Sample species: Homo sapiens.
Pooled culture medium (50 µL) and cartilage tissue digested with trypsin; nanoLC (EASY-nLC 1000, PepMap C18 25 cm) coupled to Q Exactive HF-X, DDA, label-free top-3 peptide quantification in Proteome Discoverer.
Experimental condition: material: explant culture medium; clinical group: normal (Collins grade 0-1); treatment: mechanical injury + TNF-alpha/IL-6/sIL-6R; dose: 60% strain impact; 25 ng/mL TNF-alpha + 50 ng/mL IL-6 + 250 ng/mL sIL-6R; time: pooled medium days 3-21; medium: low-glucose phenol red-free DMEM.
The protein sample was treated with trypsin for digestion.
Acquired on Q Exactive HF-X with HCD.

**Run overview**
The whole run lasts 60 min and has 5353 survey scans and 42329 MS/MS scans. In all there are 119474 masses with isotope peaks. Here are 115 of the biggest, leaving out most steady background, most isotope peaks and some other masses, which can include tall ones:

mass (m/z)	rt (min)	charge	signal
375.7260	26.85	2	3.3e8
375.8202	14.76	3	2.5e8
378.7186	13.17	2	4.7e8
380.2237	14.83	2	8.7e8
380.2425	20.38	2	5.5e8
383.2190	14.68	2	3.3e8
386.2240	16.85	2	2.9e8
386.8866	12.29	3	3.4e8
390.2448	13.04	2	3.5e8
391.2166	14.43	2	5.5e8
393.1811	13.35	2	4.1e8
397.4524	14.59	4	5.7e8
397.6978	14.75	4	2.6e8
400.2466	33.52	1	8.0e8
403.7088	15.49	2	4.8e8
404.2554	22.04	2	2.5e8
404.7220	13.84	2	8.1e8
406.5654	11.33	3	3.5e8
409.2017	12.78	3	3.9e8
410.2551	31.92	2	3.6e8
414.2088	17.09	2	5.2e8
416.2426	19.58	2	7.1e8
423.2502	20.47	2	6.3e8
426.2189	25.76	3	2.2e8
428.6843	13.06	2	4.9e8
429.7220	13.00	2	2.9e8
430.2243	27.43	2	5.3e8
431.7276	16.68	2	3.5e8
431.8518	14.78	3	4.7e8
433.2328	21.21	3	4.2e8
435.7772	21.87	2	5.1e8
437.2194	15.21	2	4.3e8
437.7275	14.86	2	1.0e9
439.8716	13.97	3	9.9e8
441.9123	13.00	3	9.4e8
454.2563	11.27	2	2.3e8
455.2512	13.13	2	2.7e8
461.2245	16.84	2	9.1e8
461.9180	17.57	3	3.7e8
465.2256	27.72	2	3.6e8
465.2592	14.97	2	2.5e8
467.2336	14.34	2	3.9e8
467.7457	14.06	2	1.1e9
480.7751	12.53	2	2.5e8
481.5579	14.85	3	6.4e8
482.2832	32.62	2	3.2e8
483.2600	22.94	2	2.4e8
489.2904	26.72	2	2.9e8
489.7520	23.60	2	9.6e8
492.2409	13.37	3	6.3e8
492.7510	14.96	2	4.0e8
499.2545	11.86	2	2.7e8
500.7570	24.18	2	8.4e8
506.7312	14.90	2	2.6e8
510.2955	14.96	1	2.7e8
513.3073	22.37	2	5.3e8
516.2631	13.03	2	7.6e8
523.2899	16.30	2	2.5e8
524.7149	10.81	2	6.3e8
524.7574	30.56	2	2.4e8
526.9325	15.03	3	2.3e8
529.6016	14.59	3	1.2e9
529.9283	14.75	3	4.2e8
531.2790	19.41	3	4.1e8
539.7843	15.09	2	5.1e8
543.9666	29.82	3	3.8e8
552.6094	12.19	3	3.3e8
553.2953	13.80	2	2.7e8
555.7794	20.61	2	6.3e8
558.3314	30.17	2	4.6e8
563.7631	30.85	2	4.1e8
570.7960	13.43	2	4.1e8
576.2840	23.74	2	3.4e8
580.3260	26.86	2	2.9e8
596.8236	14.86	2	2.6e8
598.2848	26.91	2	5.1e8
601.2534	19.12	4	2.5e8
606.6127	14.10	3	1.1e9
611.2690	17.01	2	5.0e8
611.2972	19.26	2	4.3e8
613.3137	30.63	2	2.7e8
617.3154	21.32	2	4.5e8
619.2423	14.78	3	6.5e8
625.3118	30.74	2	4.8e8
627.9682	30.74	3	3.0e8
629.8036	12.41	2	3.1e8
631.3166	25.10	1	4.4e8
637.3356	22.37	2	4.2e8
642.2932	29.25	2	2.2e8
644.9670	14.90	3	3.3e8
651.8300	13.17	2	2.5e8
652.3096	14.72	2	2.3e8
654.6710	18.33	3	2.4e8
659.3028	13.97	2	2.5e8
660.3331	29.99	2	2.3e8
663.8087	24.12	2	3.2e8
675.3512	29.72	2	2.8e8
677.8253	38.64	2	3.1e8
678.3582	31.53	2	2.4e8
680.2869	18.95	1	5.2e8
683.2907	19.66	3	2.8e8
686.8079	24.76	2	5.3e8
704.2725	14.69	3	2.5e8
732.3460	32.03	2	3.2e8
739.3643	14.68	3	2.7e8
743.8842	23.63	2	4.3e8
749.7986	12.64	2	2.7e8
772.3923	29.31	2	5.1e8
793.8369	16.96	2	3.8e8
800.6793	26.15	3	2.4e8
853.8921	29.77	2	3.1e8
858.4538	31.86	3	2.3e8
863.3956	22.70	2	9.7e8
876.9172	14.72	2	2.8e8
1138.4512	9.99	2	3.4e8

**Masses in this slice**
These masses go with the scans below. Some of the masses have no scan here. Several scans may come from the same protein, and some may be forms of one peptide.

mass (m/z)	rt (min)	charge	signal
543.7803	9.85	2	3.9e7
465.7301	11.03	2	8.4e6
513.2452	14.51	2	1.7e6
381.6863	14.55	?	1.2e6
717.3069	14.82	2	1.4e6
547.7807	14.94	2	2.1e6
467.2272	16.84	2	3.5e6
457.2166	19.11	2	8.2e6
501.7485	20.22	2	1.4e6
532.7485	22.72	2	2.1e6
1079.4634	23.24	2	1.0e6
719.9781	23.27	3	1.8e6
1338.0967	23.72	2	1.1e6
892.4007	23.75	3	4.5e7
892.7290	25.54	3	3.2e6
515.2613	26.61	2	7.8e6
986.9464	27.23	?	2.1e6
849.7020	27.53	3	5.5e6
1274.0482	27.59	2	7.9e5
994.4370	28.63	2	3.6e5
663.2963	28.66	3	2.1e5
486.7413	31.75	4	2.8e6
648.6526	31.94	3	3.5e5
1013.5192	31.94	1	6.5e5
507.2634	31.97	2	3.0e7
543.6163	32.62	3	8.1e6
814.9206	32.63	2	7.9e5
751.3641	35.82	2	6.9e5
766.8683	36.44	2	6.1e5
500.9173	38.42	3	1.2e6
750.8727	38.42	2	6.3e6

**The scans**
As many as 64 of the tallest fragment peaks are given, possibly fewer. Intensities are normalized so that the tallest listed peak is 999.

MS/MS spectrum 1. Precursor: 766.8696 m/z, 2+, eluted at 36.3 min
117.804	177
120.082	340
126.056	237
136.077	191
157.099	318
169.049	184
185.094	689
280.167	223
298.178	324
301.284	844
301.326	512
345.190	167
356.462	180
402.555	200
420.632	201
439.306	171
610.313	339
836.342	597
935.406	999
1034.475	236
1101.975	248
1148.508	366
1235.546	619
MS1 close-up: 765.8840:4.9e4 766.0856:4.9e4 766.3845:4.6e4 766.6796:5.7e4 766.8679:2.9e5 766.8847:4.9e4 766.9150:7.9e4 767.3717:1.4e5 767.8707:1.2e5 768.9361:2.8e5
Identified fragments: 935.406 (y7), 185.094 (b2), 1235.546 (y10), 836.342 (y6), 1148.508 (y9), 298.178 (b3), 157.099 (a2), 1034.475 (y8), 280.167 (b3-18)
Peptide candidates:
* SPLSNVVC(+57.02)EW(+31.99)GPR (confidence 80%)

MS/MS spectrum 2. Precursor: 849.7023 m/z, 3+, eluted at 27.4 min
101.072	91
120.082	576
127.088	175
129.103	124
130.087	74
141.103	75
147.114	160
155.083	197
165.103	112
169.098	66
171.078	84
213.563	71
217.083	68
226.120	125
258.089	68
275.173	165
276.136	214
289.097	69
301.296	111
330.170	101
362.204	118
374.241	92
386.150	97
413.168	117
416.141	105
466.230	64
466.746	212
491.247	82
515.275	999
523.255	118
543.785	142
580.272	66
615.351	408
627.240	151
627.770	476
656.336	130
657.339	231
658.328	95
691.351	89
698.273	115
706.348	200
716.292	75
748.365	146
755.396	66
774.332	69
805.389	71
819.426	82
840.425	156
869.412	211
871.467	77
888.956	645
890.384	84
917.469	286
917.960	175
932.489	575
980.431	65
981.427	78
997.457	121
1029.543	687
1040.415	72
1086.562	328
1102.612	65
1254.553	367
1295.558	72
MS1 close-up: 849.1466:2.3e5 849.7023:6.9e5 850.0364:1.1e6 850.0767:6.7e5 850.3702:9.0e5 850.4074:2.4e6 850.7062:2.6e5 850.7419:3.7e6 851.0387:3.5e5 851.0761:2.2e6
Identified fragments: 120.082 (imm(F)), 627.770 (y10^2), 1254.553 (y10), 276.136 (b2), 869.412 (y7), 706.348 (y6), 275.173 (y2), 147.114 (y1), 129.103 (y1-18), 997.457 (y8), 362.204 (y3), 413.168 (internal-PAED), 386.150 (internal-PC(+57.02)Q), 101.072 (imm(Q)), 491.247 (y4), 981.427 (y8-17 M+1), 130.087 (y1-17), 774.332 (b7), 980.431 (y8-17)
Peptide candidates:
* FQNSPAEDFQEPC(+57.02)QYSQESQK (confidence 99%)

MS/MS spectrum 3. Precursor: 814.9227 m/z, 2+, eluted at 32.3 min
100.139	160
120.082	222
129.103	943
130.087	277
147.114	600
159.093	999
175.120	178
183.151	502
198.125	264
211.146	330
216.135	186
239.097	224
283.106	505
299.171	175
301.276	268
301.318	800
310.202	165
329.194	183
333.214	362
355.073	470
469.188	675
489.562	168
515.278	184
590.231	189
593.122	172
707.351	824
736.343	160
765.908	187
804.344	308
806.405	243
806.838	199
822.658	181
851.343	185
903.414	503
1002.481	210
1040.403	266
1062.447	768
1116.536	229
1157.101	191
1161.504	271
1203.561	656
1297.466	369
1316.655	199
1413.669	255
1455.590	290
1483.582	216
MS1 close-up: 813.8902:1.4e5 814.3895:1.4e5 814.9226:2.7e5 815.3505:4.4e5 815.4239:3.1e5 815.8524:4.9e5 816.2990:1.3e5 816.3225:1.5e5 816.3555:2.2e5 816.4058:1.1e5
Identified fragments: 159.093 (imm(W)), 707.351 (y12^2), 1203.561 (y10), 903.414 (y7), 804.344 (y6), 198.125 (b2-18), 1413.669 (y12), 806.405 (prec-17^2), 1116.536 (y9), 1002.481 (y8), 1316.655 (y11), 216.135 (b2), 515.278 (y4), 329.194 (y3), 175.120 (y1)
Peptide candidates:
* KSPLSNVVC(+57.02)EWGPR (confidence 99%)

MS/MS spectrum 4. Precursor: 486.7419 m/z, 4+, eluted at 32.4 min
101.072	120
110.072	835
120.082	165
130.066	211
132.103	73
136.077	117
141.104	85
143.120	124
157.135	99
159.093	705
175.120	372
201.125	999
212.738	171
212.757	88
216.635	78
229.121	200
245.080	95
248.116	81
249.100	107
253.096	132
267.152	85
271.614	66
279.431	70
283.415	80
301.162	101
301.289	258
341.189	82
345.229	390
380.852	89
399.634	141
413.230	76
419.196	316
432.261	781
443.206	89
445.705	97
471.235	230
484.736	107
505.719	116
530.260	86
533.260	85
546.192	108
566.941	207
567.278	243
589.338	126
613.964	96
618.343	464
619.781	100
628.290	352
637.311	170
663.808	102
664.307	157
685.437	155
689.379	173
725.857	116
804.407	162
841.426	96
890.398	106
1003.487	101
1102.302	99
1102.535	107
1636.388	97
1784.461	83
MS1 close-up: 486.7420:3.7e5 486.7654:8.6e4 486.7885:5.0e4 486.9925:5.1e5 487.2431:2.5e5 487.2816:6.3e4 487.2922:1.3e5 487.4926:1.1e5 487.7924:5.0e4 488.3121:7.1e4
Identified fragments: 201.125 (a2), 110.072 (imm(H)), 432.261 (y4), 159.093 (imm(W)), 618.343 (y5), 345.229 (y3), 175.120 (y1), 628.290 (b10^2), 419.196 (b10^3), 471.235 (y8^2), 229.121 (b2), 689.379 (y6), 804.407 (y7), 664.307 (b11^2 M+1), 253.096 (internal-HD), 101.072 (imm(Q)), 725.857 (y12^2), 890.398 (b7), 663.808 (b11^2), 301.162 (y5-17^2), 1003.487 (b8), 619.781 (b10-17^2), 445.705 (b7^2), 380.852 (b9^3), 216.635 (y4^2)
Peptide candidates:
* DLQHHC(+57.02)VIHDAWSGLR (confidence 99%)

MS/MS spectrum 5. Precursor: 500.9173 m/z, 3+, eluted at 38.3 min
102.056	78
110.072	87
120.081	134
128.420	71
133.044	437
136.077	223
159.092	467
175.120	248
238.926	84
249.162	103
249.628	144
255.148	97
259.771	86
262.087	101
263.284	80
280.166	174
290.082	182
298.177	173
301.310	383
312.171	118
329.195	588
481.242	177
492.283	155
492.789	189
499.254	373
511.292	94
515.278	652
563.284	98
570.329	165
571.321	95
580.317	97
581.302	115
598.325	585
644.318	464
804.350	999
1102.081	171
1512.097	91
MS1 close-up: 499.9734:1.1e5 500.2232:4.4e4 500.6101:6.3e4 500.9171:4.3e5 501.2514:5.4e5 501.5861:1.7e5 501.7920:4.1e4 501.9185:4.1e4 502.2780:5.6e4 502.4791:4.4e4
Relative to scan 3, this peptide measures about 128.10 Da lighter. Recurring here: scan 3's y1, y3, y4 and y6.
Identified fragments: 804.350 (y6), 515.278 (y4), 329.195 (y3), 598.325 (b6), 159.092 (imm(W)), 644.318 (y5), 133.044 (imm(C(cam))), 499.254 (b5), 175.120 (y1), 290.082 (internal-C(+57.02)E), 481.242 (b5-18), 280.166 (b3-18), 298.177 (b3), 570.329 (a6), 249.628 (y4-17^2), 312.171 (y3-17), 581.302 (b6-17), 262.087 (internal-C(+57.02)E-28), 580.317 (b6-18), 255.148 (y2-17), 511.292 (internal-PLSNV), 102.056 (imm(E))
Peptide candidates:
* SPLSNVVC(+57.02)EWGPR (confidence 99%)

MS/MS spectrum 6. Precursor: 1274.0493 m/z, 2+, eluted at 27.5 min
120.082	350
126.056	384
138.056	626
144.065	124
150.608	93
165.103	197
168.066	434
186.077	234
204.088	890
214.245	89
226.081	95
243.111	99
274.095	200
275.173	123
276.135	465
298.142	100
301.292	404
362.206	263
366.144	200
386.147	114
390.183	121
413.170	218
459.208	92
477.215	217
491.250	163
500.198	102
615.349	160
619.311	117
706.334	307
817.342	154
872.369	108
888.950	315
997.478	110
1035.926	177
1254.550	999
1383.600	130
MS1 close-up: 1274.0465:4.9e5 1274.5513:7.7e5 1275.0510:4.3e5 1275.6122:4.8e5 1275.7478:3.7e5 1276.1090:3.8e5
Same neutral mass as scan 2, at another charge and at about the same time. The peaks in common include that scan's b2, y2, y3, y4, y6, y8 and y10.
Identified fragments: 1254.550 (y10), 276.135 (b2), 120.082 (imm(F)), 706.334 (y6), 362.206 (y3), 413.170 (internal-PAED), 477.215 (b4), 1035.926 (y17^2), 491.250 (y4), 1383.600 (y11), 275.173 (y2), 390.183 (b3), 619.311 (y5), 997.478 (y8), 298.142 (internal-PAE), 459.208 (b4-18)
Peptide candidates:
* FQNSPAEDFQEPC(+57.02)QYSQESQK (confidence 99%)

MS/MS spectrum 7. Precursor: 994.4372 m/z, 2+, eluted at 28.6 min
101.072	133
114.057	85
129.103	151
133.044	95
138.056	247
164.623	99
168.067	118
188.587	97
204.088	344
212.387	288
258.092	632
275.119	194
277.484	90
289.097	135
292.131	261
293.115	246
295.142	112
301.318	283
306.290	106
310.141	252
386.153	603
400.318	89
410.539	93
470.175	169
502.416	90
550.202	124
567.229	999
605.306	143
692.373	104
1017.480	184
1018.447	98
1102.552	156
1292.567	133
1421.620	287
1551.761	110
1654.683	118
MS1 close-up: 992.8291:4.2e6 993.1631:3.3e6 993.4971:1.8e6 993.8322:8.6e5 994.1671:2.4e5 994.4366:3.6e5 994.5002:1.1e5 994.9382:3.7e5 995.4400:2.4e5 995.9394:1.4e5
Identified fragments: 567.229 (y4), 386.153 (internal-PC(+57.02)Q), 1421.620 (b12), 292.131 (y2-18), 310.141 (y2), 293.115 (y2-17), 1017.480 (b9), 470.175 (y3), 605.306 (b5), 1292.567 (b11), 101.072 (imm(Q)), 550.202 (y4-17), 133.044 (imm(C(cam)))
Peptide candidates:
* KFQNSPAEDFQEPC(+57.02)QY (confidence 90%)

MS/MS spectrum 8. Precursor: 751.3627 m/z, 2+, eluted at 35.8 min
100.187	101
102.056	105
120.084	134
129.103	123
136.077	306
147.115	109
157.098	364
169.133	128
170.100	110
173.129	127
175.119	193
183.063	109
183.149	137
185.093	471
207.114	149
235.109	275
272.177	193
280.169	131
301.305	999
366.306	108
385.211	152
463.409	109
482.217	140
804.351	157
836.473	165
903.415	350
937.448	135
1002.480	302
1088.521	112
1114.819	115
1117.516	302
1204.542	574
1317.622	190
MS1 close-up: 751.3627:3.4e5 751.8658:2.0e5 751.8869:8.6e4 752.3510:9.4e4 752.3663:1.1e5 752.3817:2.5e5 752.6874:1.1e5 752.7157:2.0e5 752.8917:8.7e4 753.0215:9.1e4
Relative to scan 3, the neutral mass is about 127.12 Da lighter. Recurring here: scan 3's y1, y6, y7 and y8.
Identified fragments: 1204.542 (y10), 185.093 (b2), 157.098 (a2), 903.415 (y7), 1002.480 (y8), 1117.516 (y9), 175.119 (y1), 272.177 (y2), 1317.622 (y11), 804.351 (y6), 385.211 (b4), 482.217 (b5-18), 280.169 (b3-18), 102.056 (imm(E))
Peptide candidates:
* SPLSN(+0.98)VVC(+57.02)EWGPR (confidence 99%)

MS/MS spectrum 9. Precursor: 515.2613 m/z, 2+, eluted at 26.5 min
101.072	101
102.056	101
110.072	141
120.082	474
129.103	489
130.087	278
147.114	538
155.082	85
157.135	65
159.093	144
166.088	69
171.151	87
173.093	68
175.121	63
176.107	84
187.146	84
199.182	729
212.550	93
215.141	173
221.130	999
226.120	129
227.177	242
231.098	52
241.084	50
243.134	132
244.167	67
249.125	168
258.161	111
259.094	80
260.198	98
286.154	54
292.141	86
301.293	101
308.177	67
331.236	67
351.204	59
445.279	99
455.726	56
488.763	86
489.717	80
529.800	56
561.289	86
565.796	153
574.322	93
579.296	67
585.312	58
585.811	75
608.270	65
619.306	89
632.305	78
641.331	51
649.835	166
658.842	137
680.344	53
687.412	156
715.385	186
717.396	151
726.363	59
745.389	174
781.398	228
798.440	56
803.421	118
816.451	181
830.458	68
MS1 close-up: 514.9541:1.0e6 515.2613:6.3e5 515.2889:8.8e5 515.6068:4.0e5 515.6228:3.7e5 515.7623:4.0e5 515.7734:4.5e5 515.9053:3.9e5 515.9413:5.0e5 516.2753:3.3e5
Identified fragments: 221.130 (a2), 147.114 (y1), 129.103 (y1-18), 120.082 (imm(F)), 130.087 (y1-17), 781.398 (y6), 249.125 (b2), 717.396 (y6-64), 159.093 (imm(W)), 561.289 (y4-18), 579.296 (y4), 455.726 (y7-18^2), 680.344 (y5)
Peptide candidates:
* TFTTWM(+15.99)VK (confidence 98%)
Likely interfering peptide: ILEENKELENALK, charge 3, m/z 514.95; its peaks: 227.177 (b2), 260.198 (y2), 331.236 (y3), 445.279 (y4), 574.322 (y5), 687.412 (y6), 816.451 (y7)

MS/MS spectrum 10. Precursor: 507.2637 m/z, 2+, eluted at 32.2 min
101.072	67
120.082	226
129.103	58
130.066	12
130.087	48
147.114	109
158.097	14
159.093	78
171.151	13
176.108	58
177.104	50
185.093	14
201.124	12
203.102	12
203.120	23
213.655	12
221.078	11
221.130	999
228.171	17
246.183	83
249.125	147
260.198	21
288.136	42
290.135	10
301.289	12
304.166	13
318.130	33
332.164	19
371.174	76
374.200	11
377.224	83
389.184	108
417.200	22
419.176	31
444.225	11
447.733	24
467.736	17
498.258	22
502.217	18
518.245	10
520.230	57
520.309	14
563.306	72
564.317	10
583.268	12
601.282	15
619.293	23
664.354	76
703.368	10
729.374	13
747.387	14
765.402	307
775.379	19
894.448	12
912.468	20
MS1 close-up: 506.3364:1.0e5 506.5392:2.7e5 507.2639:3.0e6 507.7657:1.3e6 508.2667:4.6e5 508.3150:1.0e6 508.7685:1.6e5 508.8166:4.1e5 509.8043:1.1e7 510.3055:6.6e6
Against scan 9, this peptide measures about 16.00 Da lighter. Shared peaks include that scan's b2 and y1. Shifted by that mass: scan 9's y4 to 563.306, y5 to 664.354, y6 to 765.402.
Identified fragments: 221.130 (a2), 765.402 (y6), 120.082 (imm(F)), 249.125 (b2), 147.114 (y1), 389.184 (internal-TTW), 377.224 (y3), 246.183 (y2), 159.093 (imm(W)), 371.174 (internal-TTW-18), 664.354 (y5), 563.306 (y4), 129.103 (y1-18), 520.230 (internal-TTWM), 130.087 (y1-17), 288.136 (internal-TW), 318.130 (internal-WM), 419.176 (internal-TWM), 447.733 (y7-18^2), 619.293 (b5-18), 498.258 (prec-18^2), 417.200 (internal-WMV), 912.468 (y7), 332.164 (b3-18), 228.171 (y2-18), 747.387 (y6-18), 374.200 (y6-18^2), 518.245 (internal-TWMV), 290.135 (internal-WM-28)
Peptide candidates:
* TFTTWMVK (confidence 99%)

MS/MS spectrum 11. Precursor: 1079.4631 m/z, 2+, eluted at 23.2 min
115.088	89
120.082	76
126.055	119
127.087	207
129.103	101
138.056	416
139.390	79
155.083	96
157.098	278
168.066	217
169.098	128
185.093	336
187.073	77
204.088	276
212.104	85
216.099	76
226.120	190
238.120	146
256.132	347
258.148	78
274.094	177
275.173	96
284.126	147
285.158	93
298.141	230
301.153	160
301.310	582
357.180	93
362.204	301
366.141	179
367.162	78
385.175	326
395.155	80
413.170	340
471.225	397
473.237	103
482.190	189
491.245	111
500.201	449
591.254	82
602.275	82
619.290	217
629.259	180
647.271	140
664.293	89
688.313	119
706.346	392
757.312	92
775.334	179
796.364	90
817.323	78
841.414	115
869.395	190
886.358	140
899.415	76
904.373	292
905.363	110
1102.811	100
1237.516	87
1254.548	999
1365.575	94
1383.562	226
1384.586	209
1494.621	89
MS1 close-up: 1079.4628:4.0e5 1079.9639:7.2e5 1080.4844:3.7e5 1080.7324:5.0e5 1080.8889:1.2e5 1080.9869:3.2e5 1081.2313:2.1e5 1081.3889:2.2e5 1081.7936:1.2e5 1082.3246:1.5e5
Against scan 6, this peptide measures about 389.17 Da lighter. Recurring here: that scan's y2, y3, y4, y6 and y10.
Identified fragments: 1254.548 (y10), 500.201 (b5), 706.346 (y6), 256.132 (b3), 413.170 (internal-PAED), 185.093 (b2), 385.175 (b4), 362.204 (y3), 904.373 (b8), 157.098 (a2), 298.141 (internal-PAE), 869.395 (y7), 482.190 (b5-18), 629.259 (b6-18), 775.334 (b7), 238.120 (b3-18), 886.358 (b8-18), 647.271 (b6), 169.098 (internal-PA), 491.245 (y4), 473.237 (y4-18), 129.103 (y1-18), 275.173 (y2), 1365.575 (y11-18), 357.180 (a4), 757.312 (b7-18), 1494.621 (y12-17), 1237.516 (y10-17), 602.275 (y5-17), 258.148 (y2-17), 367.162 (b4-18), 216.099 (internal-SQ), 120.082 (imm(F))
Peptide candidates:
* SPAEDFQEPC(+57.02)QYSQESQK (confidence 99%)

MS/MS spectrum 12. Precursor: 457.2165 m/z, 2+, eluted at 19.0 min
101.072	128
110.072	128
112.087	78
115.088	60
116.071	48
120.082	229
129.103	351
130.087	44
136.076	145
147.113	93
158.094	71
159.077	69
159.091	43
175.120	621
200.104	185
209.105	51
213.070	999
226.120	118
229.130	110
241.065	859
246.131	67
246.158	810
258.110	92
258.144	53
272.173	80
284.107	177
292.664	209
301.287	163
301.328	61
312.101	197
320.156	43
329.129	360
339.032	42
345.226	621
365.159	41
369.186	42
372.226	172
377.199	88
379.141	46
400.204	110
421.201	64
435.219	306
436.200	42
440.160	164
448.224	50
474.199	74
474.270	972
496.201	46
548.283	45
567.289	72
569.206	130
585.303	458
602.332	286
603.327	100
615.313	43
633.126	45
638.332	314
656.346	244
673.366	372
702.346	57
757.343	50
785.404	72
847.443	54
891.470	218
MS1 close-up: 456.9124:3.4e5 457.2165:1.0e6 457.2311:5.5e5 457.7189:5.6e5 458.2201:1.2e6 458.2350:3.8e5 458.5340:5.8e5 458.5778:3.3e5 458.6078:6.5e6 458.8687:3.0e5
Identified fragments: 213.070 (a2), 474.270 (y4), 241.065 (b2), 246.158 (y2), 345.226 (y3), 175.120 (y1), 585.303 (y5-17), 673.366 (y6), 602.332 (y5), 656.346 (y6-17), 292.664 (y5-18^2), 312.101 (b3), 200.104 (internal-AQ), 284.107 (a3), 440.160 (b4), 569.206 (b5), 101.072 (imm(Q)), 229.130 (y2-17), 258.110 (internal-QE), 377.199 (y7-17^2), 112.087 (imm(R-17)), 158.094 (y1-17)
Peptide candidates:
* C(+39.99)PAQEVAR (confidence 75%)

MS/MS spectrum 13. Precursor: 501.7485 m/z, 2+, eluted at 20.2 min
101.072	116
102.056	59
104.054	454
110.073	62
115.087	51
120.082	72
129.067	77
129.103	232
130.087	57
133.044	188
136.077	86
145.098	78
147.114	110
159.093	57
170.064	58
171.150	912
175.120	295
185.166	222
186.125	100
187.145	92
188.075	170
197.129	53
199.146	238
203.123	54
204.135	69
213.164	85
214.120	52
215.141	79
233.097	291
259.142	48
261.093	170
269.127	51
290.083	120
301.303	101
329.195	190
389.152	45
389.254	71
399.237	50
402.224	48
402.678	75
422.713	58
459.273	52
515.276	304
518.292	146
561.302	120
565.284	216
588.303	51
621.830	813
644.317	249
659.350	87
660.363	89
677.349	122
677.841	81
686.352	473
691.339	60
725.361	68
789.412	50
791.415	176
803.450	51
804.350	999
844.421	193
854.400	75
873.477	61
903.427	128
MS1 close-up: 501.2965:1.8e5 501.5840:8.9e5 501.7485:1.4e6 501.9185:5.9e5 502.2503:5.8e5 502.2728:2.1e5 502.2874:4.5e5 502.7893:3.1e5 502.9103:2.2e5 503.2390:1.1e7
Compared with scan 5, the neutral mass is about 498.25 Da lighter. Shared peaks include scan 5's y1, y3, y4, y5 and y6.
Identified fragments: 804.350 (y6), 171.150 (a2), 515.276 (y4), 175.120 (y1), 644.317 (y5), 199.146 (b2), 329.195 (y3), 133.044 (imm(C(cam))), 903.427 (y7), 402.678 (y6^2), 102.056 (imm(E)), 159.093 (imm(W)), 389.152 (internal-VC(+57.02)E)
Peptide candidates:
* VVC(+57.02)EWGPR (confidence 99%)

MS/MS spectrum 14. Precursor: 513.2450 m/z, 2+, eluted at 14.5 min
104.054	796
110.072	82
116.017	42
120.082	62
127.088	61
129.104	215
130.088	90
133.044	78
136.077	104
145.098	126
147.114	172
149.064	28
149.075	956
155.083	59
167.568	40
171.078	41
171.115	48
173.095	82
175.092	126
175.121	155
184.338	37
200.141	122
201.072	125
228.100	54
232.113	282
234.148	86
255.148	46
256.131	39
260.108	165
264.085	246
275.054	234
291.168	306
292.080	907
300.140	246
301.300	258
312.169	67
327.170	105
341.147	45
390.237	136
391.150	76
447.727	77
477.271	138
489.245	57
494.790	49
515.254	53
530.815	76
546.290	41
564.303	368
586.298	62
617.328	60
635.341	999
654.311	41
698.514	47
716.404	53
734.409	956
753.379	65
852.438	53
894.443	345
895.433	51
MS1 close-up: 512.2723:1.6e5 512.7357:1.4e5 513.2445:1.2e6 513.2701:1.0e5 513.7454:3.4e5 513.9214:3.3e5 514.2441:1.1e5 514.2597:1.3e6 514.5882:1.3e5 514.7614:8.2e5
Identified fragments: 635.341 (y7), 734.409 (y8), 292.080 (b2), 104.054 (imm(M)), 564.303 (y6), 894.443 (y9), 291.168 (y3), 232.113 (internal-C(+57.02)V-28), 264.085 (a2), 129.104 (y1-18), 147.114 (y1), 260.108 (internal-C(+57.02)V), 477.271 (y5), 390.237 (y4), 130.088 (y1-17), 234.148 (y2), 133.044 (imm(C(cam))), 447.727 (y9^2), 391.150 (b3), 617.328 (y7-18), 716.404 (y8-18), 171.115 (internal-VA), 546.290 (y6-18)
Peptide candidates:
* MC(+57.02)VASSVGSK (confidence 99%)

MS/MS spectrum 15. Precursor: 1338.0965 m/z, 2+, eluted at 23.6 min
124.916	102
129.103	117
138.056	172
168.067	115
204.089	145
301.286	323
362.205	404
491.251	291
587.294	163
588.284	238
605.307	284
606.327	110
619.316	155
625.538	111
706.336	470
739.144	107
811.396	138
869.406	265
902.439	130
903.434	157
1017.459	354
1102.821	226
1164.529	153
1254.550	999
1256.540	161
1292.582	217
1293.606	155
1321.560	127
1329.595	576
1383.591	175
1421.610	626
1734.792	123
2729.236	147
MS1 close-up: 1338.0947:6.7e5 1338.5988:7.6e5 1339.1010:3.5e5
Relative to scan 2, the neutral mass is about 128.09 Da heavier. The peaks in common include that scan's y3, y4, y6, y7 and y10. Moved by the same mass: that scan's b7 to 902.439 (b8 here).
Identified fragments: 1254.550 (y10), 1421.610 (b12), 1329.595 (prec-17^2), 706.336 (y6), 362.205 (y3), 1017.459 (b9), 491.251 (y4), 605.307 (b5), 869.406 (y7), 588.284 (b5-17), 1292.582 (b11), 1383.591 (y11), 587.294 (b5-18), 1256.540 (b21-17^2), 619.316 (y5), 1164.529 (b10), 902.439 (b8), 129.103 (y1-18)
Peptide candidates:
* KFQNSPAEDFQEPC(+57.02)QYSQESQK (confidence 99%)

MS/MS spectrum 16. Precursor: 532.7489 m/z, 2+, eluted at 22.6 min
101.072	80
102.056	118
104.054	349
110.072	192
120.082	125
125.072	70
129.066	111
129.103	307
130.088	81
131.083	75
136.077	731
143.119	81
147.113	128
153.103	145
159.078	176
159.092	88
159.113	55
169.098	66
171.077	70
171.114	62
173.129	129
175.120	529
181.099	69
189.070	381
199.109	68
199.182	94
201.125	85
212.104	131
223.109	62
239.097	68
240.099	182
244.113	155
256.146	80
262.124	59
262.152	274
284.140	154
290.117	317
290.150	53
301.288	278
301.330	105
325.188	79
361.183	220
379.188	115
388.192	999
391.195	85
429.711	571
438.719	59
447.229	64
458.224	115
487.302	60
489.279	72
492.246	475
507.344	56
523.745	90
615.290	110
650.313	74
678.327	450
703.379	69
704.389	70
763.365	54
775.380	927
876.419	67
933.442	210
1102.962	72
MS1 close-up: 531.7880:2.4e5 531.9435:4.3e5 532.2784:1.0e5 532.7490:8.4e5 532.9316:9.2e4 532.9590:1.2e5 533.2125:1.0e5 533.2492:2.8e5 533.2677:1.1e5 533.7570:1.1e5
Identified fragments: 388.192 (y6^2), 775.380 (y6), 429.711 (y7-18^2), 175.120 (y1), 492.246 (y4), 678.327 (y5), 189.070 (b2), 104.054 (imm(M)), 290.117 (b3), 262.152 (y2), 933.442 (y8), 159.078 (internal-GT), 284.140 (internal-PW), 102.056 (imm(E)), 379.188 (y6-18^2), 458.224 (y8-18^2), 523.745 (prec-18^2), 159.092 (imm(W)), 391.195 (y3), 256.146 (internal-PW-28), 131.083 (internal-GT-28), 181.099 (internal-TP-18), 199.109 (internal-TP), 876.419 (y7), 171.114 (internal-TP-28), 262.124 (a3), 438.719 (y7^2)
Peptide candidates:
* MGTPWTESR (confidence 99%)

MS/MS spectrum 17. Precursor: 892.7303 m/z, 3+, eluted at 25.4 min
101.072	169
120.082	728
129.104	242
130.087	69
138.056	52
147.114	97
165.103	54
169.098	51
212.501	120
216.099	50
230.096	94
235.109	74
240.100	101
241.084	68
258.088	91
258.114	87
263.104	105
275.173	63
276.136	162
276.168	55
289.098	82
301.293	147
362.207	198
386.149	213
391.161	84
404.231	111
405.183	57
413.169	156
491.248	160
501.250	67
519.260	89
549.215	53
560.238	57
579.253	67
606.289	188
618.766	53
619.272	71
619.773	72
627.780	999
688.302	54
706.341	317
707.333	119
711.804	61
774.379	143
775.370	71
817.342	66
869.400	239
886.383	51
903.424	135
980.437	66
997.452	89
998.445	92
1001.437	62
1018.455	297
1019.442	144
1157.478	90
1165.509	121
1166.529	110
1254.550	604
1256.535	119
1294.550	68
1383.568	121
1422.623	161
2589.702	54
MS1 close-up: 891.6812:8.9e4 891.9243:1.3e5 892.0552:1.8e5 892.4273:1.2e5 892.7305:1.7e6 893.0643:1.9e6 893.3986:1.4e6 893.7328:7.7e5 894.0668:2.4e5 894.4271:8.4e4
Relative to scan 15, the neutral mass is about 0.99 Da heavier. The peaks in common include that scan's y3, y4, y6, y7, y10 and y11. Shifted by that mass: that scan's b5 to 606.289, b8 to 903.424, b9 to 1018.455, b10 to 1165.509, b12 to 1422.623.
Identified fragments: 627.780 (y10^2), 120.082 (imm(F)), 1254.550 (y10), 706.341 (y6), 1018.455 (b9), 129.104 (y1-18), 869.400 (y7), 386.149 (internal-PC(+57.02)Q), 362.207 (y3), 606.289 (b5), 101.072 (imm(Q)), 276.136 (internal-FQ), 1422.623 (b12), 491.248 (y4), 413.169 (internal-PAED), 774.379 (b7), 903.424 (b8), 1165.509 (b10), 1383.568 (y11), 1256.535 (b21-18^2), 404.231 (b3), 263.104 (internal-DF), 147.114 (y1), 1157.478 (y9), 997.452 (y8), 519.260 (b4), 391.161 (internal-FQN(+0.98)), 289.098 (internal-C(+57.02)Q), 235.109 (internal-DF-28), 619.773 (y10-17^2 M+1), 619.272 (y10-17^2), 130.087 (y1-17), 501.250 (b4-18), 579.253 (y9^2), 980.437 (y8-17), 275.173 (y2), 1001.437 (b9-17), 711.804 (b12^2), 560.238 (internal-PAEDF), 276.168 (b2), 549.215 (internal-PC(+57.02)QY), 618.766 (y10-18^2), 169.098 (internal-PA), 886.383 (b8-17), 216.099 (internal-SQ)
Peptide candidates:
* KFQN(+0.98)SPAEDFQEPC(+57.02)QYSQESQK (confidence 95%)

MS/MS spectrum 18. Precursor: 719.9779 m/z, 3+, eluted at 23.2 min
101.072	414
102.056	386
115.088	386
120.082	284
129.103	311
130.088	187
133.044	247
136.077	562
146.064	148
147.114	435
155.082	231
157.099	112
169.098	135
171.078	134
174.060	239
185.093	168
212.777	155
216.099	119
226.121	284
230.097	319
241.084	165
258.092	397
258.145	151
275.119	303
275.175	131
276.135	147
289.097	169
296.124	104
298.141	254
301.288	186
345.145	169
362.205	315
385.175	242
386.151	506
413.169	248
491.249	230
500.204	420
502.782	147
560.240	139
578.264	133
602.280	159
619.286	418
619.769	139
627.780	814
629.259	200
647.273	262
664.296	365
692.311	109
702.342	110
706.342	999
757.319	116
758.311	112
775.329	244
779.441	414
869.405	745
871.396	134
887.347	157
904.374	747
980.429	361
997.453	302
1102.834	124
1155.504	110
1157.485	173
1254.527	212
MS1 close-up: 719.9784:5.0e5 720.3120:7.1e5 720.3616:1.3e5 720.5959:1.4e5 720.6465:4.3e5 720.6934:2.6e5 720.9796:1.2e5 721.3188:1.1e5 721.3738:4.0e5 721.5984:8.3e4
Same neutral mass as scan 11, at another charge and at about the same time. The peaks in common include scan 11's b6, b7, b8, y2, y3, y4, y6 and y7.
Identified fragments: 706.342 (y6), 627.780 (y10^2), 904.374 (b8), 869.405 (y7), 136.077 (imm(Y)), 386.151 (internal-PC(+57.02)Q), 147.114 (y1), 500.204 (b5), 101.072 (imm(Q)), 258.092 (internal-PC(+57.02)), 102.056 (imm(E)), 980.429 (y8-17), 230.097 (internal-PC(+57.02)-28), 362.205 (y3), 129.103 (y1-18), 997.453 (y8), 120.082 (imm(F)), 647.273 (b6), 298.141 (internal-PAE), 413.169 (internal-PAED), 133.044 (imm(C(cam))), 775.329 (b7), 385.175 (b4), 491.249 (y4), 629.259 (b6-18), 130.088 (y1-17), 1157.485 (y9), 345.145 (internal-SQE), 289.097 (internal-C(+57.02)Q), 185.093 (b2), 602.280 (y5-17), 887.347 (b8-17), 258.145 (y2-17), 276.135 (internal-FQ), 560.240 (internal-PAEDF), 169.098 (internal-PA), 275.175 (y2), 216.099 (internal-SQ), 757.319 (b7-18), 157.099 (a2), 758.311 (b7-17)
Peptide candidates:
* SPAEDFQEPC(+57.02)QYSQESQK (confidence 99%)

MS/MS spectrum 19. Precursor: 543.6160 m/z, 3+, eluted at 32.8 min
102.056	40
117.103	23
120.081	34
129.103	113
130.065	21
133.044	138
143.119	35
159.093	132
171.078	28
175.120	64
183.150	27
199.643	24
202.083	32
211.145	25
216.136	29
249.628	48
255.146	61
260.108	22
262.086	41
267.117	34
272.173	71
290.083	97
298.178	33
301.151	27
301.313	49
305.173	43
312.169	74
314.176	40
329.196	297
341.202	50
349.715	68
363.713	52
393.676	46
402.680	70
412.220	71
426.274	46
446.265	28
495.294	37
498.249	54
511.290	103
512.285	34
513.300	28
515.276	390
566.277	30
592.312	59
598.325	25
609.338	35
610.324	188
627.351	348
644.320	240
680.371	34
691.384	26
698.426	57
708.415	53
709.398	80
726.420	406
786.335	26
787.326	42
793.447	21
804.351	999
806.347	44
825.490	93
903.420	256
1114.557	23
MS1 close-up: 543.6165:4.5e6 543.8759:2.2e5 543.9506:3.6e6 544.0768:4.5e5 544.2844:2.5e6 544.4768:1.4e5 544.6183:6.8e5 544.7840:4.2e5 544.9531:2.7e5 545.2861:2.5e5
Same neutral mass as scan 3, in a different charge state. Shared peaks include that scan's b2, y1, y3, y4, y6 and y7.
Identified fragments: 804.351 (y6), 726.420 (b7), 515.276 (y4), 627.351 (b6), 329.196 (y3), 903.420 (y7), 644.320 (y5), 610.324 (b6-17), 133.044 (imm(C(cam))), 159.093 (imm(W)), 511.290 (internal-PLSNV), 290.083 (internal-C(+57.02)E), 825.490 (b8), 709.398 (b7-17), 312.169 (y3-17), 412.220 (internal-PLSN), 272.173 (y2), 402.680 (y6^2), 175.120 (y1), 255.146 (y2-17), 698.426 (a7), 498.249 (y4-17), 708.415 (b7-18), 363.713 (b7^2), 249.628 (y4-17^2), 426.274 (b4), 393.676 (y6-18^2), 305.173 (b6-18^2), 787.326 (y6-17), 262.086 (internal-C(+57.02)E-28), 314.176 (b6^2), 102.056 (imm(E)), 495.294 (b5-18), 609.338 (b6-18), 298.178 (internal-SPL), 202.083 (internal-SN), 216.136 (b2), 301.151 (internal-SNV), 183.150 (internal-PL-28), 786.335 (y6-18), 211.145 (internal-PL), 1114.557 (b10), 260.108 (internal-VC(+57.02))
Peptide candidates:
* KSPLSNVVC(+57.02)EWGPR (confidence 99%)

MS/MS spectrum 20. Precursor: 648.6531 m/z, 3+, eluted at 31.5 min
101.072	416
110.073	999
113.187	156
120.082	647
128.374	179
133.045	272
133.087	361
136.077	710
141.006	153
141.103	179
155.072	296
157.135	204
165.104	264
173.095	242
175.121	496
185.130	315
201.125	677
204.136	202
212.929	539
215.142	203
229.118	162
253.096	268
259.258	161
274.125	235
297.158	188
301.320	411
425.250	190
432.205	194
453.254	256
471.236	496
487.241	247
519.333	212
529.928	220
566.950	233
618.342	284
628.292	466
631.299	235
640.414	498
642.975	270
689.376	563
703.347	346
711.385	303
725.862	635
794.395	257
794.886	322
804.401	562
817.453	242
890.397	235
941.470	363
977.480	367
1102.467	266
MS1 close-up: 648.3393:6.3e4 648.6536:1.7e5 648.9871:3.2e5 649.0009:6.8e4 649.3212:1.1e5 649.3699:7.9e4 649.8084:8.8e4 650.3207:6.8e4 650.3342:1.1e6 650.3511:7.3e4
Same neutral mass as scan 4, in a different charge state. Shared peaks include scan 4's b7, b10^2, y1, y5, y6, y7, y8^2 and y12^2.
Identified fragments: 110.073 (imm(H)), 201.125 (a2), 725.862 (y12^2), 689.376 (y6), 804.401 (y7), 175.121 (y1), 471.236 (y8^2), 628.292 (b10^2), 101.072 (imm(Q)), 941.470 (y8), 618.342 (y5), 133.045 (imm(C(cam))), 642.975 (prec-17^3), 794.395 (y13^2), 631.299 (b5), 890.397 (b7), 529.928 (y13^3), 229.118 (b2)
Peptide candidates:
* DLQHHC(+57.02)VIHDAWSGLR (confidence 99%)

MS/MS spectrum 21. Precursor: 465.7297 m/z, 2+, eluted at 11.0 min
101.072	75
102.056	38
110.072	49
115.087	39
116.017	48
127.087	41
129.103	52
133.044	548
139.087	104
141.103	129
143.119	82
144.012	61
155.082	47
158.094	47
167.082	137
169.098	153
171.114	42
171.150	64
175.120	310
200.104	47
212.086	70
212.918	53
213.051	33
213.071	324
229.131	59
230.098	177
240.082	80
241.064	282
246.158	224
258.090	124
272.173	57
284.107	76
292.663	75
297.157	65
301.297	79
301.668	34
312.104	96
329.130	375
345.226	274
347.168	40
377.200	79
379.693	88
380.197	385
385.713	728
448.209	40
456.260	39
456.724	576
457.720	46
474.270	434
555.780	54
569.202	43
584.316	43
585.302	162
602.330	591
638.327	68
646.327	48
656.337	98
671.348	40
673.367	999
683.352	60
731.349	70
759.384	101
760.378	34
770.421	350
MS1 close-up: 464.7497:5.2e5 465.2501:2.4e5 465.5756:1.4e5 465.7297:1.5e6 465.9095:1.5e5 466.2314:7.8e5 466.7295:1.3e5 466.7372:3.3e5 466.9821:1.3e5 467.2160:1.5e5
Identified fragments: 673.367 (y6), 385.713 (y7^2), 602.330 (y5), 456.724 (prec-18^2), 133.044 (a1), 474.270 (y4), 329.130 (b3), 770.421 (y7), 175.120 (y1), 345.226 (y3), 246.158 (y2), 230.098 (a2), 585.302 (y5-17), 169.098 (internal-PA), 141.103 (internal-PA-28), 258.090 (b2), 656.337 (y6-17), 143.119 (internal-VA-28), 240.082 (b2-18), 377.200 (y7-17^2), 292.663 (y5-18^2), 101.072 (imm(Q)), 297.157 (internal-PAQ), 229.131 (y2-17), 158.094 (y1-17), 200.104 (internal-AQ), 569.202 (b5-17), 584.316 (y5-18), 171.114 (internal-VA), 456.260 (y4-18), 102.056 (imm(E)), 301.668 (y5^2)
Peptide candidates:
* C(+57.02)PAQEVAR (confidence 99%)

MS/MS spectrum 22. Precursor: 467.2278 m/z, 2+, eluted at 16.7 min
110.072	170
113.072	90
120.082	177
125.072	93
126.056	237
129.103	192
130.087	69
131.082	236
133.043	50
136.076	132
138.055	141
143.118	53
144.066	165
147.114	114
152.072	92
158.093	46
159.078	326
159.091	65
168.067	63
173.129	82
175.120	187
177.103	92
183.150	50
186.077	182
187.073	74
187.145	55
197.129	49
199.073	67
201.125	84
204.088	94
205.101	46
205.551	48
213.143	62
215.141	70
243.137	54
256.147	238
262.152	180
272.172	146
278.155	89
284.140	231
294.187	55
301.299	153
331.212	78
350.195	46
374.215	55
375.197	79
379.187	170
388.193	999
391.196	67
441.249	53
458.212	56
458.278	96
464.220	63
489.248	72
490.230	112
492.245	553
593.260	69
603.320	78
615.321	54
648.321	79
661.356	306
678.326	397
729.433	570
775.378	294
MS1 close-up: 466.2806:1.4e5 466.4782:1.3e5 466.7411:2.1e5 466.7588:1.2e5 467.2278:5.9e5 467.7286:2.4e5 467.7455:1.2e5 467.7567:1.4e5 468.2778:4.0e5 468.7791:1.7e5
Compared with scan 16, this peptide measures about 131.04 Da lighter. Shared peaks include that scan's y1, y2, y3, y4, y5, y6 and y6^2. Moved by the same mass: scan 16's b3 to 159.078 (b2 here).
Identified fragments: 388.193 (y6^2), 492.245 (y4), 678.326 (y5), 159.078 (b2), 775.378 (y6), 131.082 (a2), 175.120 (y1), 262.152 (y2), 379.187 (y6-18^2), 391.196 (y3), 159.091 (imm(W)), 158.093 (y1-17)
Peptide candidates:
* GTPWTESR (confidence 99%)

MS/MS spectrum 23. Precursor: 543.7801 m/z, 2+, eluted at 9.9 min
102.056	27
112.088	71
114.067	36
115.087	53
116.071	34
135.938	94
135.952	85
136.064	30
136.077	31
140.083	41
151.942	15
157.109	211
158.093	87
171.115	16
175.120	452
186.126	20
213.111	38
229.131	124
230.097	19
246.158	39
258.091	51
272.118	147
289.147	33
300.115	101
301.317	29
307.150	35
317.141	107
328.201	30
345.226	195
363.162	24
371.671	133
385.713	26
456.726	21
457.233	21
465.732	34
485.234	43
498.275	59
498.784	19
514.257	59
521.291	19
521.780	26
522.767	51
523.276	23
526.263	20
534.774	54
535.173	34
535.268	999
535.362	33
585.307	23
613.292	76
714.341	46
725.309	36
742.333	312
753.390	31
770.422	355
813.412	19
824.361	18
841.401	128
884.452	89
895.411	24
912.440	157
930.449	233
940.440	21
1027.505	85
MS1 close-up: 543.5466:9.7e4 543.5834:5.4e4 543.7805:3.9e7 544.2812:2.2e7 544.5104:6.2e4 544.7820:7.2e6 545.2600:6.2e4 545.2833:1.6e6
Relative to scan 21, the neutral mass is about 156.10 Da heavier. Shared peaks include scan 21's y1, y2, y3, y7 and y7^2. Shifted by that mass: that scan's b3 to 485.234 (b4 here).
Identified fragments: 535.268 (prec-17^2), 175.120 (y1), 770.422 (y7), 742.333 (b6), 930.449 (y8), 157.109 (y1-18), 345.226 (y3), 912.440 (b8), 371.671 (b6^2), 841.401 (b7), 229.131 (y2-17), 317.141 (b2), 300.115 (b2-17), 884.452 (a8), 158.093 (y1-17), 613.292 (b5), 112.088 (imm(R-17)), 534.774 (prec-18^2), 258.091 (internal-C(+57.02)P), 714.341 (a6), 485.234 (b4), 246.158 (y2), 725.309 (b6-17), 307.150 (b5^2), 465.732 (y8^2), 289.147 (a2), 753.390 (y7-17), 328.201 (y3-17), 102.056 (imm(E)), 385.713 (y7^2), 363.162 (b6-17^2), 895.411 (b8-17), 585.307 (y5-17), 456.726 (b8^2), 457.233 (a4), 813.412 (a7), 230.097 (internal-C(+57.02)P-28), 171.115 (internal-VA)
Peptide candidates:
* RC(+57.02)PAQEVAR (confidence 99%)

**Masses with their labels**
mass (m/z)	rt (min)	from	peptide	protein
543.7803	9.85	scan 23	RC(+57.02)PAQEVAR	IL6R
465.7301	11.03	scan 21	C(+57.02)PAQEVAR	IL6R
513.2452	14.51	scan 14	MC(+57.02)VASSVGSK	IL6R
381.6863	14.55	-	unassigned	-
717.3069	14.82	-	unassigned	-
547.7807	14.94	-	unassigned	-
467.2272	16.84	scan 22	GTPWTESR	IL6R
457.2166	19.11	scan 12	C(+39.99)PAQEVAR (uncertain)	IL6R, if the peptide is right
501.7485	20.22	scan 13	VVC(+57.02)EWGPR	IL6R
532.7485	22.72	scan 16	MGTPWTESR	IL6R
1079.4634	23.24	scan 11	SPAEDFQEPC(+57.02)QYSQESQK	IL6R
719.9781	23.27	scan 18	SPAEDFQEPC(+57.02)QYSQESQK	IL6R
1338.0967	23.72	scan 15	KFQNSPAEDFQEPC(+57.02)QYSQESQK	IL6R
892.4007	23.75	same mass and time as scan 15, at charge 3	KFQNSPAEDFQEPC(+57.02)QYSQESQK	IL6R
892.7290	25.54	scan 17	KFQN(+0.98)SPAEDFQEPC(+57.02)QYSQESQK	IL6R
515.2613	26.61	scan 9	TFTTWM(+15.99)VK	IL6R
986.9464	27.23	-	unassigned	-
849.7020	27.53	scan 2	FQNSPAEDFQEPC(+57.02)QYSQESQK	IL6R
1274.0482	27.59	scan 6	FQNSPAEDFQEPC(+57.02)QYSQESQK	IL6R
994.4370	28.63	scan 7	KFQNSPAEDFQEPC(+57.02)QY	IL6R
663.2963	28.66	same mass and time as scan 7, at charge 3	KFQNSPAEDFQEPC(+57.02)QY	IL6R
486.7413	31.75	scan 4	DLQHHC(+57.02)VIHDAWSGLR	IL6R
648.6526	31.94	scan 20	DLQHHC(+57.02)VIHDAWSGLR	IL6R
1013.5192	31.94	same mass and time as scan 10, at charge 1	TFTTWMVK	IL6R
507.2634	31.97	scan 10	TFTTWMVK	IL6R
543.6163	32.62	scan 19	KSPLSNVVC(+57.02)EWGPR	IL6R
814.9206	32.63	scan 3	KSPLSNVVC(+57.02)EWGPR	IL6R
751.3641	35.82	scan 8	SPLSN(+0.98)VVC(+57.02)EWGPR	IL6R
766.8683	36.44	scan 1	SPLSNVVC(+57.02)EW(+31.99)GPR (uncertain)	IL6R, if the peptide is right
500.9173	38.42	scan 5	SPLSNVVC(+57.02)EWGPR	IL6R
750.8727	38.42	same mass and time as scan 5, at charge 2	SPLSNVVC(+57.02)EWGPR	IL6R

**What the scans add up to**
- Scans 2, 3, 4, 5, 6, 7, 8, 9, 10, 11, 13, 14, 15, 16, 17, 18, 19, 20, 21, 22 and 23: 14 peptides of Interleukin-6 receptor subunit alpha (IL6R, P08887). These scans cover residues 24-32, 124-137, 152-173, 192-201, 264-287 and 311-319 of its 468 residues. Scans 1 and 12 may belong here too.